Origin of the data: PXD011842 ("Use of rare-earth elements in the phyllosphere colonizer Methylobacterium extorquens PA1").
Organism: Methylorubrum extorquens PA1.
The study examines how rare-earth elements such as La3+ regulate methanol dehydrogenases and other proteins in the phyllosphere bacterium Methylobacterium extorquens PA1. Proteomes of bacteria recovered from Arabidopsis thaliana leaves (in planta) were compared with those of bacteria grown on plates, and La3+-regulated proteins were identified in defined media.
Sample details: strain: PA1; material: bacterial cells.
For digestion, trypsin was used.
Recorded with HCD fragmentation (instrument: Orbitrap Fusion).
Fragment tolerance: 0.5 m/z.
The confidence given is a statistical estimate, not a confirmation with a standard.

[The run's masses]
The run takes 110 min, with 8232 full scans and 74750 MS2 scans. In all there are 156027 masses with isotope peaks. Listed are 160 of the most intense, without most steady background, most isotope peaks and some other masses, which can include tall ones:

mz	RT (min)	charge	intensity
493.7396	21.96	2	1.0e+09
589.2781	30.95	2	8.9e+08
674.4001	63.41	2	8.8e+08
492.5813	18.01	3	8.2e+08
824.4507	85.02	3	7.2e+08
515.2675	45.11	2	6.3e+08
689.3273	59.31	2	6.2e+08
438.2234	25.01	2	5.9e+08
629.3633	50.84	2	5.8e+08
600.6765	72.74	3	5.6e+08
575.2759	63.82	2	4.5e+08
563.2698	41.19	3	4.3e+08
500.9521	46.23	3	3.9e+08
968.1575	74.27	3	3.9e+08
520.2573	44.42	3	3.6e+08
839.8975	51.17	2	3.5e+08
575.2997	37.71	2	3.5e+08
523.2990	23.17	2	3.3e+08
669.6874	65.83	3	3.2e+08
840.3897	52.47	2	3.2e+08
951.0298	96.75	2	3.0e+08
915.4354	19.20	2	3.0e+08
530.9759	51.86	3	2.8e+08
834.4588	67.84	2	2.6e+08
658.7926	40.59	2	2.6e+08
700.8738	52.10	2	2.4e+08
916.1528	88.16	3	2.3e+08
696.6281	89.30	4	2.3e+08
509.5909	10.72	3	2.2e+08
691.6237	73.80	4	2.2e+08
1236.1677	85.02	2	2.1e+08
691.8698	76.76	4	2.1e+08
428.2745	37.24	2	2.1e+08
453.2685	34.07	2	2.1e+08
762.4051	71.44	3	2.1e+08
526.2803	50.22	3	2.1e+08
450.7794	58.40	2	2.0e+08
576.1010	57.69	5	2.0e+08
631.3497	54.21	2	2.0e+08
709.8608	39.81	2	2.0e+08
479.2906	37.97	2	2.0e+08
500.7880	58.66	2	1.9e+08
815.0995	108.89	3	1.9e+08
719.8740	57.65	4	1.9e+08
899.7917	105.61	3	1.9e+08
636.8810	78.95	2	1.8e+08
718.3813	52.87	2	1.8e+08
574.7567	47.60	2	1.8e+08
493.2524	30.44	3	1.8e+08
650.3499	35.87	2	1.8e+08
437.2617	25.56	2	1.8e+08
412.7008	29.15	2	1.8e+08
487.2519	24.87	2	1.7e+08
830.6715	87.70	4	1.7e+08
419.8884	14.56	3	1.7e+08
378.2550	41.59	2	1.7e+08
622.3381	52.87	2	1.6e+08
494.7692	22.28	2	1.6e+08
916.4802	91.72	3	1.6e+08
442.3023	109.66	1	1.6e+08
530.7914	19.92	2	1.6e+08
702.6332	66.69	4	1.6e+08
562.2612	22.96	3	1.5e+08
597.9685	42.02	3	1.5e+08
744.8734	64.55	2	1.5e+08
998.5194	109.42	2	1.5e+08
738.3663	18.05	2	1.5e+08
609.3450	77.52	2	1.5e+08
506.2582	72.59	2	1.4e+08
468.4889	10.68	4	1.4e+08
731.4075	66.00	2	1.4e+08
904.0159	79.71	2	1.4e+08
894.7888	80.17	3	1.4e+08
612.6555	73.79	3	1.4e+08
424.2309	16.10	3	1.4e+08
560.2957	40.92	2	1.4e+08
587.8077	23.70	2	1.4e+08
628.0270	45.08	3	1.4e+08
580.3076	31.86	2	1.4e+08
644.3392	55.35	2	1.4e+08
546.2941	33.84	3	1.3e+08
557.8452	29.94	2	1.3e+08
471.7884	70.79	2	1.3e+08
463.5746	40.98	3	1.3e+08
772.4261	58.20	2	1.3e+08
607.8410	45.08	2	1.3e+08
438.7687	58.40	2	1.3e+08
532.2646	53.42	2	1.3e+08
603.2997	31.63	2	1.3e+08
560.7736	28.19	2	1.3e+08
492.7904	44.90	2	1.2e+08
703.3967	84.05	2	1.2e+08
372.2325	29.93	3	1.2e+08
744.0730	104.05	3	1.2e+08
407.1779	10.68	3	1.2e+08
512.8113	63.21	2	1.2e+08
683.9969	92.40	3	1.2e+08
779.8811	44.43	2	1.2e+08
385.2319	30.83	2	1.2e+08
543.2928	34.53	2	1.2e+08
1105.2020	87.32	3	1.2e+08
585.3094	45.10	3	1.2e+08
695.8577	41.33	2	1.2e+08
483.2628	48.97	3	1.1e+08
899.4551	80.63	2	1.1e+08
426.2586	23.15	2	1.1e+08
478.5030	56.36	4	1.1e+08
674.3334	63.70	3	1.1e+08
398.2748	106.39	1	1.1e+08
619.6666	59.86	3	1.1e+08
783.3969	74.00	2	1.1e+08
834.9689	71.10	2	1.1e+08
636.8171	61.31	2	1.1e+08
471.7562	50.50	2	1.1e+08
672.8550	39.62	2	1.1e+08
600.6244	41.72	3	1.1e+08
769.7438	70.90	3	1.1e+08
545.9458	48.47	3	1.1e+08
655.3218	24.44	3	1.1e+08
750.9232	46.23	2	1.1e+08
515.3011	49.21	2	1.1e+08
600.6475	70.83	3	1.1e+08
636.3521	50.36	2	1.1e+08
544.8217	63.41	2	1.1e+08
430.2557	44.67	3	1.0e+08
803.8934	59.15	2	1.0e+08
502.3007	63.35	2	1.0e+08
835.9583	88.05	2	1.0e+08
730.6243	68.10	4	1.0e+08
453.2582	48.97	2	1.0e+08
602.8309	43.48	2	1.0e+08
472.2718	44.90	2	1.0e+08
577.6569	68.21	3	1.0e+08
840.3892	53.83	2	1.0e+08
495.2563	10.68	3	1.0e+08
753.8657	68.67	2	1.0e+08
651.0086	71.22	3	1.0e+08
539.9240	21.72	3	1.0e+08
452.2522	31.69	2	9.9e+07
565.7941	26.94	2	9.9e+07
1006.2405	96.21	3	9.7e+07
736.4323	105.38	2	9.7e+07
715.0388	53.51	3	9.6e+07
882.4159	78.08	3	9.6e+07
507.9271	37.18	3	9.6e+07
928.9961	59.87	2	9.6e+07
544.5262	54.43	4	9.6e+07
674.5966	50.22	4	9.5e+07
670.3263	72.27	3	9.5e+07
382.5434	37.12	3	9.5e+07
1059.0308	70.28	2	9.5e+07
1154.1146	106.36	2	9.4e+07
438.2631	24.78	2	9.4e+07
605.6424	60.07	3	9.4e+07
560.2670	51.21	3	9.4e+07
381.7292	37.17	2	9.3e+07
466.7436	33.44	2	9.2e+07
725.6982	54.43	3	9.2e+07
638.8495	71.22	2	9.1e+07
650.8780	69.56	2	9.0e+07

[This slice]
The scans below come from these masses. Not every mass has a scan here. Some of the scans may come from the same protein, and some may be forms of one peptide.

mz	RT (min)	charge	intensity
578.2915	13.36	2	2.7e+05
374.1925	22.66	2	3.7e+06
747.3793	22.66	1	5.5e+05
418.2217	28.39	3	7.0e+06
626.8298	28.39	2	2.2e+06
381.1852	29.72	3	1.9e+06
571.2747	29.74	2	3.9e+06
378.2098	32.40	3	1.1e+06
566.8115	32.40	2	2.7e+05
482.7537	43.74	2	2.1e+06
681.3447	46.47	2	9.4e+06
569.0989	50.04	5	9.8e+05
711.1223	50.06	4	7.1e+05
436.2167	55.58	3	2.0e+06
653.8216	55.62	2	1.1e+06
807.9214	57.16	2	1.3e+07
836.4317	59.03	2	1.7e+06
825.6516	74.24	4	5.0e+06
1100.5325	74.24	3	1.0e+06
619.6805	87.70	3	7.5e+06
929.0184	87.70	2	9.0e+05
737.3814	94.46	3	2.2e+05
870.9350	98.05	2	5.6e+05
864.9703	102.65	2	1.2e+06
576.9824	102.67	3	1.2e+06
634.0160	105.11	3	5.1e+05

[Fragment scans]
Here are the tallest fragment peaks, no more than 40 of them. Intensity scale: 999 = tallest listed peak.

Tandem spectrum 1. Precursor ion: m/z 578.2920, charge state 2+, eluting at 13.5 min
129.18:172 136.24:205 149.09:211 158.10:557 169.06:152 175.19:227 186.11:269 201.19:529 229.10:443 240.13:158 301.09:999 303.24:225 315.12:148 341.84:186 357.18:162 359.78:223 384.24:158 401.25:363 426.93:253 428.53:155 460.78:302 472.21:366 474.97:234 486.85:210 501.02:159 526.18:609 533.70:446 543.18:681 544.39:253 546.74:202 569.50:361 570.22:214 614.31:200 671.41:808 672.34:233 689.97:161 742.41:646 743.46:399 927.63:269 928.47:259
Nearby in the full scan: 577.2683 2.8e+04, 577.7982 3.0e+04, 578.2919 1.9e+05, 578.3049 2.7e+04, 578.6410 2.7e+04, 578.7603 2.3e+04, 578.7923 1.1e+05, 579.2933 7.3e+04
Peaks accounted for: {"y1-17": 158.10, "y1": 175.19, "a2": 201.19, "b2": 229.10, "y3-17": 384.24, "y3": 401.25, "y4": 472.21, "y5": 543.18, "p-18(2+)": 569.50, "y6": 614.31, "y7": 671.41, "y7 isotope": 672.34, "y8": 742.41, "y8 isotope": 743.46, "y10": 927.63}
Likeliest peptide: VEGQAGAAAPER, probability 99%
Protein: MFS transporter (BK022_14770, A0A1S1NZA9, Methylorubrum extorquens)

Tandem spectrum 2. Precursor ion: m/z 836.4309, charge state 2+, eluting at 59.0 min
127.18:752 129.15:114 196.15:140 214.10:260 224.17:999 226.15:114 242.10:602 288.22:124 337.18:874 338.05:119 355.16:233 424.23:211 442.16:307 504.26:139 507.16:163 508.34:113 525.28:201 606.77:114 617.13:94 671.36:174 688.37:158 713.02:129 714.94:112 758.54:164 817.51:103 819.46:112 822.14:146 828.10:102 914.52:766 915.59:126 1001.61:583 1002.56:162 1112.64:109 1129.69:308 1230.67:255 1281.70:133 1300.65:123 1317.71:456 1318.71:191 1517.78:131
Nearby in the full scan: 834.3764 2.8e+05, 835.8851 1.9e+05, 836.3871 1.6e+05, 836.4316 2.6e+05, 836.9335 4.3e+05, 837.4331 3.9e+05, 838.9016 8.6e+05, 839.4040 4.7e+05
Peaks accounted for: {"a1": 127.18, "a2": 214.10, "b2-18": 224.17, "b2": 242.10, "y2": 288.22, "b3-18": 337.18, "b3": 355.16, "b4-18": 424.23, "b4": 442.16, "y4": 504.26, "b5-18": 525.28, "b6": 671.36, "y6": 688.37, "b7": 758.54, "y7": 817.51, "y8": 914.52, "y8 isotope": 915.59, "y9": 1001.61, "y9 isotope": 1002.56, "y10-17": 1112.64, "y10": 1129.69, "y11": 1230.67, "y12-17": 1300.65, "y12": 1317.71, "y12 isotope": 1318.71, "y14": 1517.78}
Likeliest peptide: [Carbamidomethyl]-PSLSTQSPEALSELR, probability 85%
Protein: a variant or close relative of Aminotransferase class I/II-fold pyridoxal phosphate-dependent enzyme (KEC54_03685, A0AAX3WJD6, Methylorubrum extorquens)

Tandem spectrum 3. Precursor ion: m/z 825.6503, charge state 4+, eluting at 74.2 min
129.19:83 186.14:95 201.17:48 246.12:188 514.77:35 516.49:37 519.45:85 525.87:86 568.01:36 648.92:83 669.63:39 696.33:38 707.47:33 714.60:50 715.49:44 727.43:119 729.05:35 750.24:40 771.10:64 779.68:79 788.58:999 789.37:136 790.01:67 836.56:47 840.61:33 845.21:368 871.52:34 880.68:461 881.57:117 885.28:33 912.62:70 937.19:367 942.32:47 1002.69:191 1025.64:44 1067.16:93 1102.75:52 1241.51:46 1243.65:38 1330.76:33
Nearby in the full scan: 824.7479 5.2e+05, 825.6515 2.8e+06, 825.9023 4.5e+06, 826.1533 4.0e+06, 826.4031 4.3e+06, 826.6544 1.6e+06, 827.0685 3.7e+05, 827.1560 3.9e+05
Peaks accounted for: {"b2": 186.14, "y2": 246.12, "y5": 519.45, "b13(2+)": 648.92, "b14(2+)": 714.60, "b15(2+)": 771.10, "y15(2+)": 788.58, "y16(2+)": 845.21, "y17-18(2+)": 871.52, "y17(2+)": 880.68, "b9": 912.62, "y18(2+)": 937.19, "y19(2+)": 1002.69, "b10": 1025.64, "y20(2+)": 1067.16, "y21(2+)": 1102.75}
Likeliest peptide: GKPASDQLDLAAEMLALPGNRDTTAEDGTDAR, probability 90%
Protein: Aminotransferase class I/II-fold pyridoxal phosphate-dependent enzyme (KEC54_03685, A0AAX3WJD6, Methylorubrum extorquens)

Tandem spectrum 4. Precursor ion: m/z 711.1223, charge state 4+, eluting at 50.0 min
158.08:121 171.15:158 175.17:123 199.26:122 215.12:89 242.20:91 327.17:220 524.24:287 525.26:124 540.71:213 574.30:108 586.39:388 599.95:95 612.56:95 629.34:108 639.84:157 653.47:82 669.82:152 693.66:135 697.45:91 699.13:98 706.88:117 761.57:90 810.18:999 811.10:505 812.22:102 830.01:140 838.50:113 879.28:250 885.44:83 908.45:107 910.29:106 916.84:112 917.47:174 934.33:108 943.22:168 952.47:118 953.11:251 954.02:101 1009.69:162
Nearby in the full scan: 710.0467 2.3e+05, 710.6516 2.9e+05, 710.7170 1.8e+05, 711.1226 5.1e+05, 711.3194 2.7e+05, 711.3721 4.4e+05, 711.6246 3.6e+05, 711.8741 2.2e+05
Peaks accounted for: {"y1-17": 158.08, "a2": 171.15, "y1": 175.17, "b2": 199.26, "b3": 327.17, "y4": 524.24, "y4 isotope": 525.26, "y16(3+)": 574.30, "b7": 697.45, "p-18(4+)": 706.88, "y14(2+)": 761.57, "y15(2+)": 810.18, "y18(2+)": 952.47, "b11 or b21(2+)": 1009.69}
Likeliest peptide: VVQLAGEAGIALTPAGATHPYGKDPHDR, probability 90%
Protein: Aminotransferase class I/II-fold pyridoxal phosphate-dependent enzyme (KEC54_03685, A0AAX3WJD6, Methylorubrum extorquens)

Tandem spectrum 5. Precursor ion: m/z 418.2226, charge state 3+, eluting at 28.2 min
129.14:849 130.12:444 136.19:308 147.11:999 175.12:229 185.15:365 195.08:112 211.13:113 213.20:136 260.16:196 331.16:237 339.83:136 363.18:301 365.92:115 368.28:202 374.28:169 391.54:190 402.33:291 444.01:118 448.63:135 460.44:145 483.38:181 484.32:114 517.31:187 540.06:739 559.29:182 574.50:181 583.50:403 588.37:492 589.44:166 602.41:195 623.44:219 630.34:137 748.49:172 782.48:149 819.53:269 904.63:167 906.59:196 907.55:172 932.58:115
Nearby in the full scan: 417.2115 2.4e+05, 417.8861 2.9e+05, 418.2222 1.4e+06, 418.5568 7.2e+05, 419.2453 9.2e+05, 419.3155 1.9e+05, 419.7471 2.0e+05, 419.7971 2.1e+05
Peaks accounted for: {"y1-18": 129.14, "imm Y": 136.19, "y1": 147.11, "b2": 175.12, "y2": 260.16, "y3": 331.16, "y4": 460.44, "y8(2+)": 483.38, "y9(2+)": 540.06, "y10-18(2+)": 574.50, "y10(2+)": 583.50, "y5": 623.44, "b6": 630.34}
Likeliest peptide: SSLRGEYEALK, probability 99%
Protein: Aminotransferase class I/II-fold pyridoxal phosphate-dependent enzyme (KEC54_03685, A0AAX3WJD6, Methylorubrum extorquens)

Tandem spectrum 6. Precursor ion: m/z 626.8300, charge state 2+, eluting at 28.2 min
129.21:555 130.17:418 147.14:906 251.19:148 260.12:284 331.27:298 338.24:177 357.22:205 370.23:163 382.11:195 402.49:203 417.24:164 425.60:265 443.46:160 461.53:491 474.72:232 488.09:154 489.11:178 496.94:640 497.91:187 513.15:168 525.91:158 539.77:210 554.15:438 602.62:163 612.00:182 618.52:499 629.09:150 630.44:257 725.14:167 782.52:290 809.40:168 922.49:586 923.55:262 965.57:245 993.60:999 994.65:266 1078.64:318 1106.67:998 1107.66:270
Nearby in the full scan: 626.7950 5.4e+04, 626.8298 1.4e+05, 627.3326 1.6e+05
The same neutral mass as scan 5, at another charge and at about the same time. Recurring here: that scan's b6, y3 and y9(2+).
Peaks accounted for: {"y1-18": 129.21, "y1 or a2": 147.14, "b5(2+)": 251.19, "a3 or y2": 260.12, "y3": 331.27, "y9(2+)": 539.77, "b10(2+)": 554.15, "b6": 630.44, "y7": 809.40, "b8": 922.49, "b8 isotope": 923.55, "y8": 965.57, "b9": 993.60, "b9 isotope": 994.65, "y9": 1078.64, "b10": 1106.67, "b10 isotope": 1107.66}
Likeliest peptide: SSLRGEYEALK, probability 99%
Protein: Aminotransferase class I/II-fold pyridoxal phosphate-dependent enzyme (KEC54_03685, A0AAX3WJD6, Methylorubrum extorquens)

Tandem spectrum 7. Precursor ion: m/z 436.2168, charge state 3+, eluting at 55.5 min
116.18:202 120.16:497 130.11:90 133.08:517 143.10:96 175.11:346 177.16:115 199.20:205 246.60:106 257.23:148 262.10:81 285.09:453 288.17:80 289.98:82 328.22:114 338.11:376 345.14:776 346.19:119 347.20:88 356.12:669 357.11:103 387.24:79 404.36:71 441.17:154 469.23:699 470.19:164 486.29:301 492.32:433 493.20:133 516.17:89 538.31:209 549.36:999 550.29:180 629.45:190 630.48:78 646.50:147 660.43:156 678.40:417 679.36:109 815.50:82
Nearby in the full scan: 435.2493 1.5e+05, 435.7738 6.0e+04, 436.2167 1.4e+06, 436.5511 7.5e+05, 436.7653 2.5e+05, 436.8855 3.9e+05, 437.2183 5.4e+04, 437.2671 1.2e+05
Peaks accounted for: {"imm F": 120.16, "b2(2+)": 143.10, "y1": 175.11, "y4(2+)": 246.60, "a2": 257.23, "b2": 285.09, "y2": 288.17, "y3-17 or a3": 328.22, "b3-18": 338.11, "y3": 345.14, "b3": 356.12, "b3 isotope": 357.11, "b4": 469.23, "b4 isotope": 470.19, "y4": 492.32, "y4 isotope": 493.20, "y5": 549.36, "y5 isotope": 550.29, "y6": 678.40, "y6 isotope": 679.36}
Likeliest peptide: HFALC[Carbamidomethyl]EGFGIR, probability 99%
Protein: Aminotransferase class I/II-fold pyridoxal phosphate-dependent enzyme (KEC54_03685, A0AAX3WJD6, Methylorubrum extorquens)

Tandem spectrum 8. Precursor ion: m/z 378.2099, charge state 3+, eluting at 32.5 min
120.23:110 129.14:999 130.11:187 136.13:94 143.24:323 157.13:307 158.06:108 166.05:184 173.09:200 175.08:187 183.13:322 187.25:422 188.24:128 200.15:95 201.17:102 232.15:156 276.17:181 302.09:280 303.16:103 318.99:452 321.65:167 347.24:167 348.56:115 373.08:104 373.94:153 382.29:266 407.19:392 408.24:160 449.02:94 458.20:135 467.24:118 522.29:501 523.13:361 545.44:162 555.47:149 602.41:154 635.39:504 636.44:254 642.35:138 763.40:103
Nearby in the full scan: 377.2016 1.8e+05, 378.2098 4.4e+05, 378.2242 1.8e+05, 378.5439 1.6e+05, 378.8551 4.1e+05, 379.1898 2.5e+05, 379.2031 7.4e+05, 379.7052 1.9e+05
Peaks accounted for: {"b3(2+)": 129.14, "y1-18": 157.13, "y1": 175.08, "b2": 200.15, "y2": 276.17, "y6(2+)": 382.29, "y3": 407.19, "y8(2+)": 467.24, "y4": 522.29, "y5": 635.39, "y5 isotope": 636.44, "y6": 763.40}
Likeliest peptide: AQGLKLDMTR, probability 99%
Protein: Aminotransferase class I/II-fold pyridoxal phosphate-dependent enzyme (KEC54_03685, A0AAX3WJD6, Methylorubrum extorquens)

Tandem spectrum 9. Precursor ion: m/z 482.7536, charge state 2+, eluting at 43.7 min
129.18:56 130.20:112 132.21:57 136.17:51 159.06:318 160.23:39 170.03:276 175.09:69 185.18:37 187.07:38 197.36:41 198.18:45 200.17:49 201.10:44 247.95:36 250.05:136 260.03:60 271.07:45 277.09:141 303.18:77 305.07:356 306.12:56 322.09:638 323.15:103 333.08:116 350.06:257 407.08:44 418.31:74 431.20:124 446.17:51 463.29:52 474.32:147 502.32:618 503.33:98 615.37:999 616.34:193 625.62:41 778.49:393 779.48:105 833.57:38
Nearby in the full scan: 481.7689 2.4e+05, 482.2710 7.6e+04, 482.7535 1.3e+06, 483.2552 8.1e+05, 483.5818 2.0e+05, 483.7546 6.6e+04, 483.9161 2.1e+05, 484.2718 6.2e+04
Peaks accounted for: {"imm Y": 136.17, "y1": 175.09, "y3": 303.18, "a2": 322.09, "b2-17": 333.08, "b2": 350.06, "y4": 431.20, "b3-17": 446.17, "b3": 463.29, "y5": 502.32, "y5 isotope": 503.33, "y6": 615.37, "y6 isotope": 616.34, "y7": 778.49, "y7 isotope": 779.48}
Likeliest peptide: WYLAQAGR, probability 99%
Protein: Aminotransferase class I/II-fold pyridoxal phosphate-dependent enzyme (KEC54_03685, A0AAX3WJD6, Methylorubrum extorquens)

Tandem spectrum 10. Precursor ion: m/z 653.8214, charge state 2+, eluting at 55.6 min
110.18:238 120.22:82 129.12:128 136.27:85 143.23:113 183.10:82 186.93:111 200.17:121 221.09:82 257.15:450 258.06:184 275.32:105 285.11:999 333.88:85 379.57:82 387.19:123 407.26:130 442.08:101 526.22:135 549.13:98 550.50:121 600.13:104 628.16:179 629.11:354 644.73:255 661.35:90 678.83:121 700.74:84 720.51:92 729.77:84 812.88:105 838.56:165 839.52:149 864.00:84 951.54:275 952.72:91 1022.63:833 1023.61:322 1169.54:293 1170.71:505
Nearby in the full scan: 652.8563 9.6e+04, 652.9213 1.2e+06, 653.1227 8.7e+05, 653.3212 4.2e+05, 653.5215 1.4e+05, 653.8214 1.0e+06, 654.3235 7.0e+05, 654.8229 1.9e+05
Peaks accounted for: {"imm F": 120.22, "a2": 257.15, "y5(2+)": 275.32, "b2": 285.11, "y5": 549.13, "b5": 629.11, "p-18(2+)": 644.73, "y6-17": 661.35, "y7": 838.56, "y8": 951.54, "y8 isotope": 952.72, "y9": 1022.63, "y9 isotope": 1023.61, "y10": 1169.54}
Likeliest peptide: HFALC[Carbamidomethyl]EGFGIR, probability 99%
Protein: Aminotransferase class I/II-fold pyridoxal phosphate-dependent enzyme (KEC54_03685, A0AAX3WJD6, Methylorubrum extorquens)

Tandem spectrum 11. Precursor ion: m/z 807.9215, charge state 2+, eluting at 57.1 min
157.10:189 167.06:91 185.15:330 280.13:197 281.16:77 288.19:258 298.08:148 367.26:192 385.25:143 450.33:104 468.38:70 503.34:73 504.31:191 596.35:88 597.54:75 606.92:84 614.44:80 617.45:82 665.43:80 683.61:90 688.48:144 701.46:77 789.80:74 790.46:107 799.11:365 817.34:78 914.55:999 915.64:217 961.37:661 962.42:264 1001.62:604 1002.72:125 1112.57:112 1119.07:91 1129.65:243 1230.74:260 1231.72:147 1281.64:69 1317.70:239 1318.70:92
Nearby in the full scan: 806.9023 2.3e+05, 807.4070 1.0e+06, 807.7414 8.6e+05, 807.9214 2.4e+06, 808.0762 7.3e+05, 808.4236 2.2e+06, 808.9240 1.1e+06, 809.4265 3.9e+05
Relative to scan 2, the neutral mass is about 57.02 Da lighter. Recurring here: scan 2's y2, y4, y6, y8, y9, y10, y11 and y12. Shifted by that mass: scan 2's b2 to 185.15, b4 to 385.25, b6 to 614.44, b7 to 701.46.
Peaks accounted for: {"a2 or y1-18": 157.10, "b2-18": 167.06, "b2": 185.15, "b3-18": 280.13, "y2": 288.19, "b4-18": 367.26, "b4": 385.25, "b5-18": 468.38, "y4": 504.31, "b6-18": 596.35, "y11-18(2+)": 606.92, "b6": 614.44, "y5": 617.45, "y6": 688.48, "b7": 701.46, "p-18(2+)": 799.11, "y8": 914.55, "y8 isotope": 915.64, "y9": 1001.62, "y9 isotope": 1002.72, "y10-17": 1112.57, "y10": 1129.65, "y11": 1230.74, "y11 isotope": 1231.72, "y12": 1317.70, "y12 isotope": 1318.70}
Likeliest peptide: PSLSTQSPEALSELR, probability 99%
Protein: a variant or close relative of Aminotransferase class I/II-fold pyridoxal phosphate-dependent enzyme (KEC54_03685, A0AAX3WJD6, Methylorubrum extorquens)

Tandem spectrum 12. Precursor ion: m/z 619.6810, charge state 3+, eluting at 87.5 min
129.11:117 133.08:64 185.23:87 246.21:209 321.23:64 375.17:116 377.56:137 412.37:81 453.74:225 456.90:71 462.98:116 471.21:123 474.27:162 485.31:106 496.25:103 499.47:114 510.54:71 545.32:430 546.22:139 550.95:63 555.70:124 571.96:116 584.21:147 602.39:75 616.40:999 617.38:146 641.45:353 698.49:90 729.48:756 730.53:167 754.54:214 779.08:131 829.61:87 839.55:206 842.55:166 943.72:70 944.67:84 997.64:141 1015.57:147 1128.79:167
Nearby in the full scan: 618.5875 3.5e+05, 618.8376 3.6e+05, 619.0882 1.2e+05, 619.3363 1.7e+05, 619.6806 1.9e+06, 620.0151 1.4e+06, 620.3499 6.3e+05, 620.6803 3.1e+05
Peaks accounted for: {"y2": 246.21, "b7(2+)": 321.23, "y3": 375.17, "b5": 471.21, "y4": 474.27, "b10-18(2+)": 499.47, "y5": 545.32, "y5 isotope": 546.22, "y6": 616.40, "y6 isotope": 617.38, "b7": 641.45, "y7": 729.48, "y7 isotope": 730.53, "b8": 754.54, "y16(2+)": 829.61, "y8": 842.55, "y9": 943.72, "b10": 1015.57, "b11": 1128.79}
Likeliest peptide: KAAEAVALC[Carbamidomethyl]TLLAAVEAR, probability 99%
Protein: Aminotransferase class I/II-fold pyridoxal phosphate-dependent enzyme (KEC54_03685, A0AAX3WJD6, Methylorubrum extorquens)

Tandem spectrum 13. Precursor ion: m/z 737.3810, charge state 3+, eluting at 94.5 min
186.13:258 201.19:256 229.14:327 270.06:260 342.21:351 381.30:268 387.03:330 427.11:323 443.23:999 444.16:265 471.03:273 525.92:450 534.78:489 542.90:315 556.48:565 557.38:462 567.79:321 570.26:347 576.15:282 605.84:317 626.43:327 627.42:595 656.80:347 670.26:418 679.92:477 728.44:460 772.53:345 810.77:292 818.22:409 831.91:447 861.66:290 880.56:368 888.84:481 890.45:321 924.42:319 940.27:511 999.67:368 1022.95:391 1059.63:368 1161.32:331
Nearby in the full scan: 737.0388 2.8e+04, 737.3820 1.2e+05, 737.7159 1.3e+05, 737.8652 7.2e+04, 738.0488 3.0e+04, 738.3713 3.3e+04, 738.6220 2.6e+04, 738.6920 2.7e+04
Peaks accounted for: {"a2": 201.19, "b2": 229.14, "y4": 443.23, "y4 isotope": 444.16, "b10(2+)": 534.78, "y5": 556.48, "b11(2+)": 570.26, "b12(2+)": 605.84, "y6": 627.42, "b13(2+)": 670.26}
Likeliest peptide: [Carbamyl]-GKPASDQLDLAAEMLALPGNR, probability 35%
Protein: Aminotransferase class I/II-fold pyridoxal phosphate-dependent enzyme (KEC54_03685, A0AAX3WJD6, Methylorubrum extorquens), if the peptide is right

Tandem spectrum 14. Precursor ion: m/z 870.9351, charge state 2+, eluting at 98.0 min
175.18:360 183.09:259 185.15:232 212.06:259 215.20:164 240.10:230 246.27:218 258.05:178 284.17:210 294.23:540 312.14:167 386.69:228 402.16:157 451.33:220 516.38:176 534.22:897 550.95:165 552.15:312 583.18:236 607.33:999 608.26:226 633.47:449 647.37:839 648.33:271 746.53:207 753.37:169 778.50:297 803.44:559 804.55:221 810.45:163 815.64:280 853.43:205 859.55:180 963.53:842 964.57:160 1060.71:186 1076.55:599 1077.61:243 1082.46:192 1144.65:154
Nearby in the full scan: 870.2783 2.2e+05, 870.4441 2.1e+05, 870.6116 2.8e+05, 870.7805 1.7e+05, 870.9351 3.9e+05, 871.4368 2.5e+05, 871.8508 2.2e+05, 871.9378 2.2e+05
Peaks accounted for: {"y1": 175.18, "y7(2+)": 402.16, "b4": 451.33, "b5-18": 534.22, "b5": 552.15, "y5": 607.33, "y5 isotope": 608.26, "b6-18": 647.37, "b7": 778.50, "y7": 803.44, "y7 isotope": 804.55, "y14(2+)": 815.64, "y8": 963.53, "y8 isotope": 964.57, "y9": 1076.55, "y9 isotope": 1077.61}
Likeliest peptide: [Gln->pyro-Glu]-QEPITILC[Carbamidomethyl]PVPGYDR, probability 99%
Protein: Aminotransferase class I/II-fold pyridoxal phosphate-dependent enzyme (KEC54_03685, A0AAX3WJD6, Methylorubrum extorquens)

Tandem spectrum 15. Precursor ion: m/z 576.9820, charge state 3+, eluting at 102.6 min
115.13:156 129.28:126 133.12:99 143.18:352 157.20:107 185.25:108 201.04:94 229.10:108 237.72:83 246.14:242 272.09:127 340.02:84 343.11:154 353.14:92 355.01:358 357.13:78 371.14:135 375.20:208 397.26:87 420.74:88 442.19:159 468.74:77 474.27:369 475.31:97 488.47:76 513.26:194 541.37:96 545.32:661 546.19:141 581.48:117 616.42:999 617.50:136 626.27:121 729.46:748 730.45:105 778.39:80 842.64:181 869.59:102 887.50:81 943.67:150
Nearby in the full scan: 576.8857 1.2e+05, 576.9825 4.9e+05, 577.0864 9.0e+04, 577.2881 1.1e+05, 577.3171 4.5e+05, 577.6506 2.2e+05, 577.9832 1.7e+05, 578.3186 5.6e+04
Compared with scan 12, the neutral mass is about 128.10 Da lighter. Recurring here: that scan's y2, y3, y4, y5, y6, y7, y8 and y9. Shifted by that mass: scan 12's b5 to 343.11 (b4 here), b7 to 513.26 (b6 here), b8 to 626.27 (b7 here), b10 to 887.50 (b9 here).
Peaks accounted for: {"a2": 115.13, "b2": 143.18, "y1-18": 157.20, "y2-17": 229.10, "y4(2+)": 237.72, "y2": 246.14, "b3": 272.09, "b4": 343.11, "y3-18": 357.13, "y3": 375.20, "b5": 442.19, "y4": 474.27, "y4 isotope": 475.31, "b6": 513.26, "y5": 545.32, "y5 isotope": 546.19, "y6": 616.42, "y6 isotope": 617.50, "b7": 626.27, "y7": 729.46, "y7 isotope": 730.45, "b16(2+)": 778.39, "y8": 842.64, "b9": 887.50, "y9": 943.67}
Likeliest peptide: AAEAVALC[Carbamidomethyl]TLLAAVEAR, probability 99%
Protein: Aminotransferase class I/II-fold pyridoxal phosphate-dependent enzyme (KEC54_03685, A0AAX3WJD6, Methylorubrum extorquens)

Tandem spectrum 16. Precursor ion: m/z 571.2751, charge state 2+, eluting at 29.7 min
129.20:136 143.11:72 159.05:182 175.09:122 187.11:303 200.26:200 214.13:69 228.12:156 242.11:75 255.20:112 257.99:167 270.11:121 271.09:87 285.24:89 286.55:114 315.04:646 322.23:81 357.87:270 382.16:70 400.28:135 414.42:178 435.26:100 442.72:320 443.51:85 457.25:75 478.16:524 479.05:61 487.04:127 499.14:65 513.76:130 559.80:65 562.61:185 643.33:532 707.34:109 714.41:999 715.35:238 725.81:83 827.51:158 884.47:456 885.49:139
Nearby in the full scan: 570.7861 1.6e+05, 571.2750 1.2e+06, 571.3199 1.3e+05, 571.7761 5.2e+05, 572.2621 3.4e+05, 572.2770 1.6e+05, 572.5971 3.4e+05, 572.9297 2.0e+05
Peaks accounted for: {"a2": 159.05, "y1": 175.09, "b2": 187.11, "b3": 257.99, "b4": 315.04, "y5(2+)": 322.23, "y6(2+)": 357.87, "a5": 400.28, "y7(2+)": 414.42, "y3": 435.26, "y8(2+)": 442.72, "y9(2+)": 478.16, "b6": 499.14, "y10(2+)": 513.76, "p-18(2+)": 562.61, "y5": 643.33, "b8": 707.34, "y6": 714.41, "y6 isotope": 715.35, "y7": 827.51, "y8": 884.47, "y8 isotope": 885.49}
Likeliest peptide: DAAGIAAHMER, probability 99%
Protein: Aminotransferase class I/II-fold pyridoxal phosphate-dependent enzyme (KEC54_03685, A0AAX3WJD6, Methylorubrum extorquens)

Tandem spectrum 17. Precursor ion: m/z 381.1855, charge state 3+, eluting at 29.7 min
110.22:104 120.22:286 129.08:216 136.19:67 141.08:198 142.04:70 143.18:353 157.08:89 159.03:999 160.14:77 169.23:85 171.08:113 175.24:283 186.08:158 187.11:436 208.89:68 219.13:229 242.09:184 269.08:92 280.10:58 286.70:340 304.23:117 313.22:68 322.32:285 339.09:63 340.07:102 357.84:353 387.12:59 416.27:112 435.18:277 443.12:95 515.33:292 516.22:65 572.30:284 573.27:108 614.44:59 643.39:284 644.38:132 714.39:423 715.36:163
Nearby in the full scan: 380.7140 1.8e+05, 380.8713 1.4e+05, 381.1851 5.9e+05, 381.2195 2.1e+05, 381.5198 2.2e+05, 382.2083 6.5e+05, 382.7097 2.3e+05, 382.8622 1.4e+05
The same neutral mass as scan 16, in a different charge state and at about the same time. The peaks in common include that scan's b2, y1, y3, y5, y5(2+), y6, y6(2+) and y8(2+).
Peaks accounted for: {"imm H": 110.22, "y1-18": 157.08, "a2": 159.03, "y1": 175.24, "b2": 187.11, "y4(2+)": 286.70, "y2": 304.23, "y5(2+)": 322.32, "y6(2+)": 357.84, "y3": 435.18, "y8(2+)": 443.12, "y4": 572.30, "y4 isotope": 573.27, "y5": 643.39, "y5 isotope": 644.38, "y6": 714.39, "y6 isotope": 715.36}
Likeliest peptide: DAAGIAAHMER, probability 99%
Protein: Aminotransferase class I/II-fold pyridoxal phosphate-dependent enzyme (KEC54_03685, A0AAX3WJD6, Methylorubrum extorquens)

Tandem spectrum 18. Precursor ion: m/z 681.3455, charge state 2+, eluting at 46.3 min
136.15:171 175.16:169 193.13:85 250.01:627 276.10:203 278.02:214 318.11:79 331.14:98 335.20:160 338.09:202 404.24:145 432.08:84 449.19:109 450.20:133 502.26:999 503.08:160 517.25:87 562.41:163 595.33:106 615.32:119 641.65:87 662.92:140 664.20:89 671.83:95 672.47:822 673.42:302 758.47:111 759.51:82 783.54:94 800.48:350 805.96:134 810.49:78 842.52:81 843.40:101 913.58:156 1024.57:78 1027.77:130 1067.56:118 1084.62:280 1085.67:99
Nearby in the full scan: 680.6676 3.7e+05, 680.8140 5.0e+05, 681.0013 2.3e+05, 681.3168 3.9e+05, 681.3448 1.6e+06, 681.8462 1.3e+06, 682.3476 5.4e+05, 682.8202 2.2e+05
Peaks accounted for: {"imm Y": 136.15, "y1": 175.16, "a2": 250.01, "y2": 276.10, "b2": 278.02, "b3-17": 318.11, "b3": 335.20, "b4-17": 432.08, "b4": 449.19, "y4": 502.26, "y4 isotope": 503.08, "b5": 562.41, "y5": 615.32, "y7-17": 783.54, "y7": 800.48, "b8-18": 842.52, "b8-17": 843.40, "y8": 913.58, "y9": 1027.77, "y10-17": 1067.56, "y10": 1084.62, "y10 isotope": 1085.67}
Likeliest peptide: NYGNLQGLPETR, probability 99%
Protein: Aminotransferase class I/II-fold pyridoxal phosphate-dependent enzyme (KEC54_03685, A0AAX3WJD6, Methylorubrum extorquens)

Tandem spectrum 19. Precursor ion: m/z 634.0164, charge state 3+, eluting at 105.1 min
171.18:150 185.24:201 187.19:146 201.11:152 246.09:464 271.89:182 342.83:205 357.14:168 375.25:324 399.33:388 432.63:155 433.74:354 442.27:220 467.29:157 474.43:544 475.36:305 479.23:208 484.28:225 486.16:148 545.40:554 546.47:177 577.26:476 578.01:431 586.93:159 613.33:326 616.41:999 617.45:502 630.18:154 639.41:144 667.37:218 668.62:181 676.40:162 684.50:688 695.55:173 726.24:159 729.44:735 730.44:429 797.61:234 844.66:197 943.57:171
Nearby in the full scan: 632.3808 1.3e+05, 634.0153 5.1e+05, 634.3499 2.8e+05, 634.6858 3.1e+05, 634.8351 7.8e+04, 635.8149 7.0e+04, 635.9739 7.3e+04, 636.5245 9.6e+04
Peaks accounted for: {"y2": 246.09, "b7(2+)": 342.83, "y3": 375.25, "b8(2+)": 399.33, "y4": 474.43, "b9(2+)": 479.23, "y5": 545.40, "y5 isotope": 546.47, "b6": 613.33, "y6": 616.41, "y6 isotope": 617.45, "b7-17": 667.37, "b7": 684.50, "y7": 729.44, "y7 isotope": 730.44, "b8": 797.61, "y9": 943.57}
Likeliest peptide: [Carbamyl]-KAAEAVALC[Carbamidomethyl]TLLAAVEAR, probability 45%; else K[Carbamyl]AAEAVALC[Carbamidomethyl]TLLAAVEAR, probability 15%
Protein: Aminotransferase class I/II-fold pyridoxal phosphate-dependent enzyme (KEC54_03685, A0AAX3WJD6, Methylorubrum extorquens), if the peptide is right

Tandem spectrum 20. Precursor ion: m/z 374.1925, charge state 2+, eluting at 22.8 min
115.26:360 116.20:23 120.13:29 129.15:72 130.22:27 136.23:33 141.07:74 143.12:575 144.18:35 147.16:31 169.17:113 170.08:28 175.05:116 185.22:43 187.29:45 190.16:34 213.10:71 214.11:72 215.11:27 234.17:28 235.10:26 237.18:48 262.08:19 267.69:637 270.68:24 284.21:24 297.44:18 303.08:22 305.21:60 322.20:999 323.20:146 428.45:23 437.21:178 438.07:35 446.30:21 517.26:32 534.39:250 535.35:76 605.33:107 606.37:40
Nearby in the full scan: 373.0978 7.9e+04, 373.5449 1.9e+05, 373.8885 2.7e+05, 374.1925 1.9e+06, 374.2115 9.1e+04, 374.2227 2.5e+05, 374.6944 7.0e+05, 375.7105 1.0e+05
Peaks accounted for: {"a2": 115.26, "imm F": 120.13, "b2": 143.12, "y1": 175.05, "b3": 214.11, "y4(2+)": 267.69, "y2-17": 305.21, "y2": 322.20, "y3": 437.21, "y3 isotope": 438.07, "y4-17": 517.26, "y4": 534.39, "y4 isotope": 535.35, "y5": 605.33, "y5 isotope": 606.37}
Likeliest peptide: AAAPDFR, probability 99%
Protein: Aminotransferase class I/II-fold pyridoxal phosphate-dependent enzyme (KEC54_03685, A0AAX3WJD6, Methylorubrum extorquens)

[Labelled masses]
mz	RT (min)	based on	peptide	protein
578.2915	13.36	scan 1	VEGQAGAAAPER	MFS transporter (A0A1S1NZA9)
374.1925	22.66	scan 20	AAAPDFR	Aminotransferase class I/II-fold pyridoxal phosphate-dependent enzyme (A0AAX3WJD6)
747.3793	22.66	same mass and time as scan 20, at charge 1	AAAPDFR	Aminotransferase class I/II-fold pyridoxal phosphate-dependent enzyme (A0AAX3WJD6)
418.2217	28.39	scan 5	SSLRGEYEALK	Aminotransferase class I/II-fold pyridoxal phosphate-dependent enzyme (A0AAX3WJD6)
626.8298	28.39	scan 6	SSLRGEYEALK	Aminotransferase class I/II-fold pyridoxal phosphate-dependent enzyme (A0AAX3WJD6)
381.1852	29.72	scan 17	DAAGIAAHMER	Aminotransferase class I/II-fold pyridoxal phosphate-dependent enzyme (A0AAX3WJD6)
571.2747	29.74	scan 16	DAAGIAAHMER	Aminotransferase class I/II-fold pyridoxal phosphate-dependent enzyme (A0AAX3WJD6)
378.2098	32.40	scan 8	AQGLKLDMTR	Aminotransferase class I/II-fold pyridoxal phosphate-dependent enzyme (A0AAX3WJD6)
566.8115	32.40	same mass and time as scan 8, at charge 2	AQGLKLDMTR	Aminotransferase class I/II-fold pyridoxal phosphate-dependent enzyme (A0AAX3WJD6)
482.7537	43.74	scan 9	WYLAQAGR	Aminotransferase class I/II-fold pyridoxal phosphate-dependent enzyme (A0AAX3WJD6)
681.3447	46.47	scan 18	NYGNLQGLPETR	Aminotransferase class I/II-fold pyridoxal phosphate-dependent enzyme (A0AAX3WJD6)
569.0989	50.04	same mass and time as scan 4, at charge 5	VVQLAGEAGIALTPAGATHPYGKDPHDR	Aminotransferase class I/II-fold pyridoxal phosphate-dependent enzyme (A0AAX3WJD6)
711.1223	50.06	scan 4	VVQLAGEAGIALTPAGATHPYGKDPHDR	Aminotransferase class I/II-fold pyridoxal phosphate-dependent enzyme (A0AAX3WJD6)
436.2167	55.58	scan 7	HFALC[Carbamidomethyl]EGFGIR	Aminotransferase class I/II-fold pyridoxal phosphate-dependent enzyme (A0AAX3WJD6)
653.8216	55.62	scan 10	HFALC[Carbamidomethyl]EGFGIR	Aminotransferase class I/II-fold pyridoxal phosphate-dependent enzyme (A0AAX3WJD6)
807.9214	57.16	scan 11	PSLSTQSPEALSELR	a variant or close relative of Aminotransferase class I/II-fold pyridoxal phosphate-dependent enzyme (A0AAX3WJD6)
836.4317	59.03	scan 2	[Carbamidomethyl]-PSLSTQSPEALSELR	a variant or close relative of Aminotransferase class I/II-fold pyridoxal phosphate-dependent enzyme (A0AAX3WJD6)
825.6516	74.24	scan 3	GKPASDQLDLAAEMLALPGNRDTTAEDGTDAR	Aminotransferase class I/II-fold pyridoxal phosphate-dependent enzyme (A0AAX3WJD6)
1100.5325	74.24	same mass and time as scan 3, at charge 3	GKPASDQLDLAAEMLALPGNRDTTAEDGTDAR	Aminotransferase class I/II-fold pyridoxal phosphate-dependent enzyme (A0AAX3WJD6)
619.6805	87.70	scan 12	KAAEAVALC[Carbamidomethyl]TLLAAVEAR	Aminotransferase class I/II-fold pyridoxal phosphate-dependent enzyme (A0AAX3WJD6)
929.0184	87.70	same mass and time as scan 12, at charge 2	KAAEAVALC[Carbamidomethyl]TLLAAVEAR	Aminotransferase class I/II-fold pyridoxal phosphate-dependent enzyme (A0AAX3WJD6)
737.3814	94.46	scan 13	[Carbamyl]-GKPASDQLDLAAEMLALPGNR (only a guess)	Aminotransferase class I/II-fold pyridoxal phosphate-dependent enzyme (A0AAX3WJD6), if the peptide is right
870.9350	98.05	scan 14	[Gln->pyro-Glu]-QEPITILC[Carbamidomethyl]PVPGYDR	Aminotransferase class I/II-fold pyridoxal phosphate-dependent enzyme (A0AAX3WJD6)
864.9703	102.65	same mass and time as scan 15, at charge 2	AAEAVALC[Carbamidomethyl]TLLAAVEAR	Aminotransferase class I/II-fold pyridoxal phosphate-dependent enzyme (A0AAX3WJD6)
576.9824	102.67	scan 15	AAEAVALC[Carbamidomethyl]TLLAAVEAR	Aminotransferase class I/II-fold pyridoxal phosphate-dependent enzyme (A0AAX3WJD6)
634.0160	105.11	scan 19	[Carbamyl]-KAAEAVALC[Carbamidomethyl]TLLAAVEAR (only a guess)	Aminotransferase class I/II-fold pyridoxal phosphate-dependent enzyme (A0AAX3WJD6), if the peptide is right

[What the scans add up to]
- Scans 2, 3, 4, 5, 6, 7, 8, 9, 10, 11, 12, 14, 15, 16, 17, 18 and 20: 13 peptides of Aminotransferase class I/II-fold pyridoxal phosphate-dependent enzyme (KEC54_03685, A0AAX3WJD6, Methylorubrum extorquens) or of its close relatives. Scans 13 and 19 may belong here too.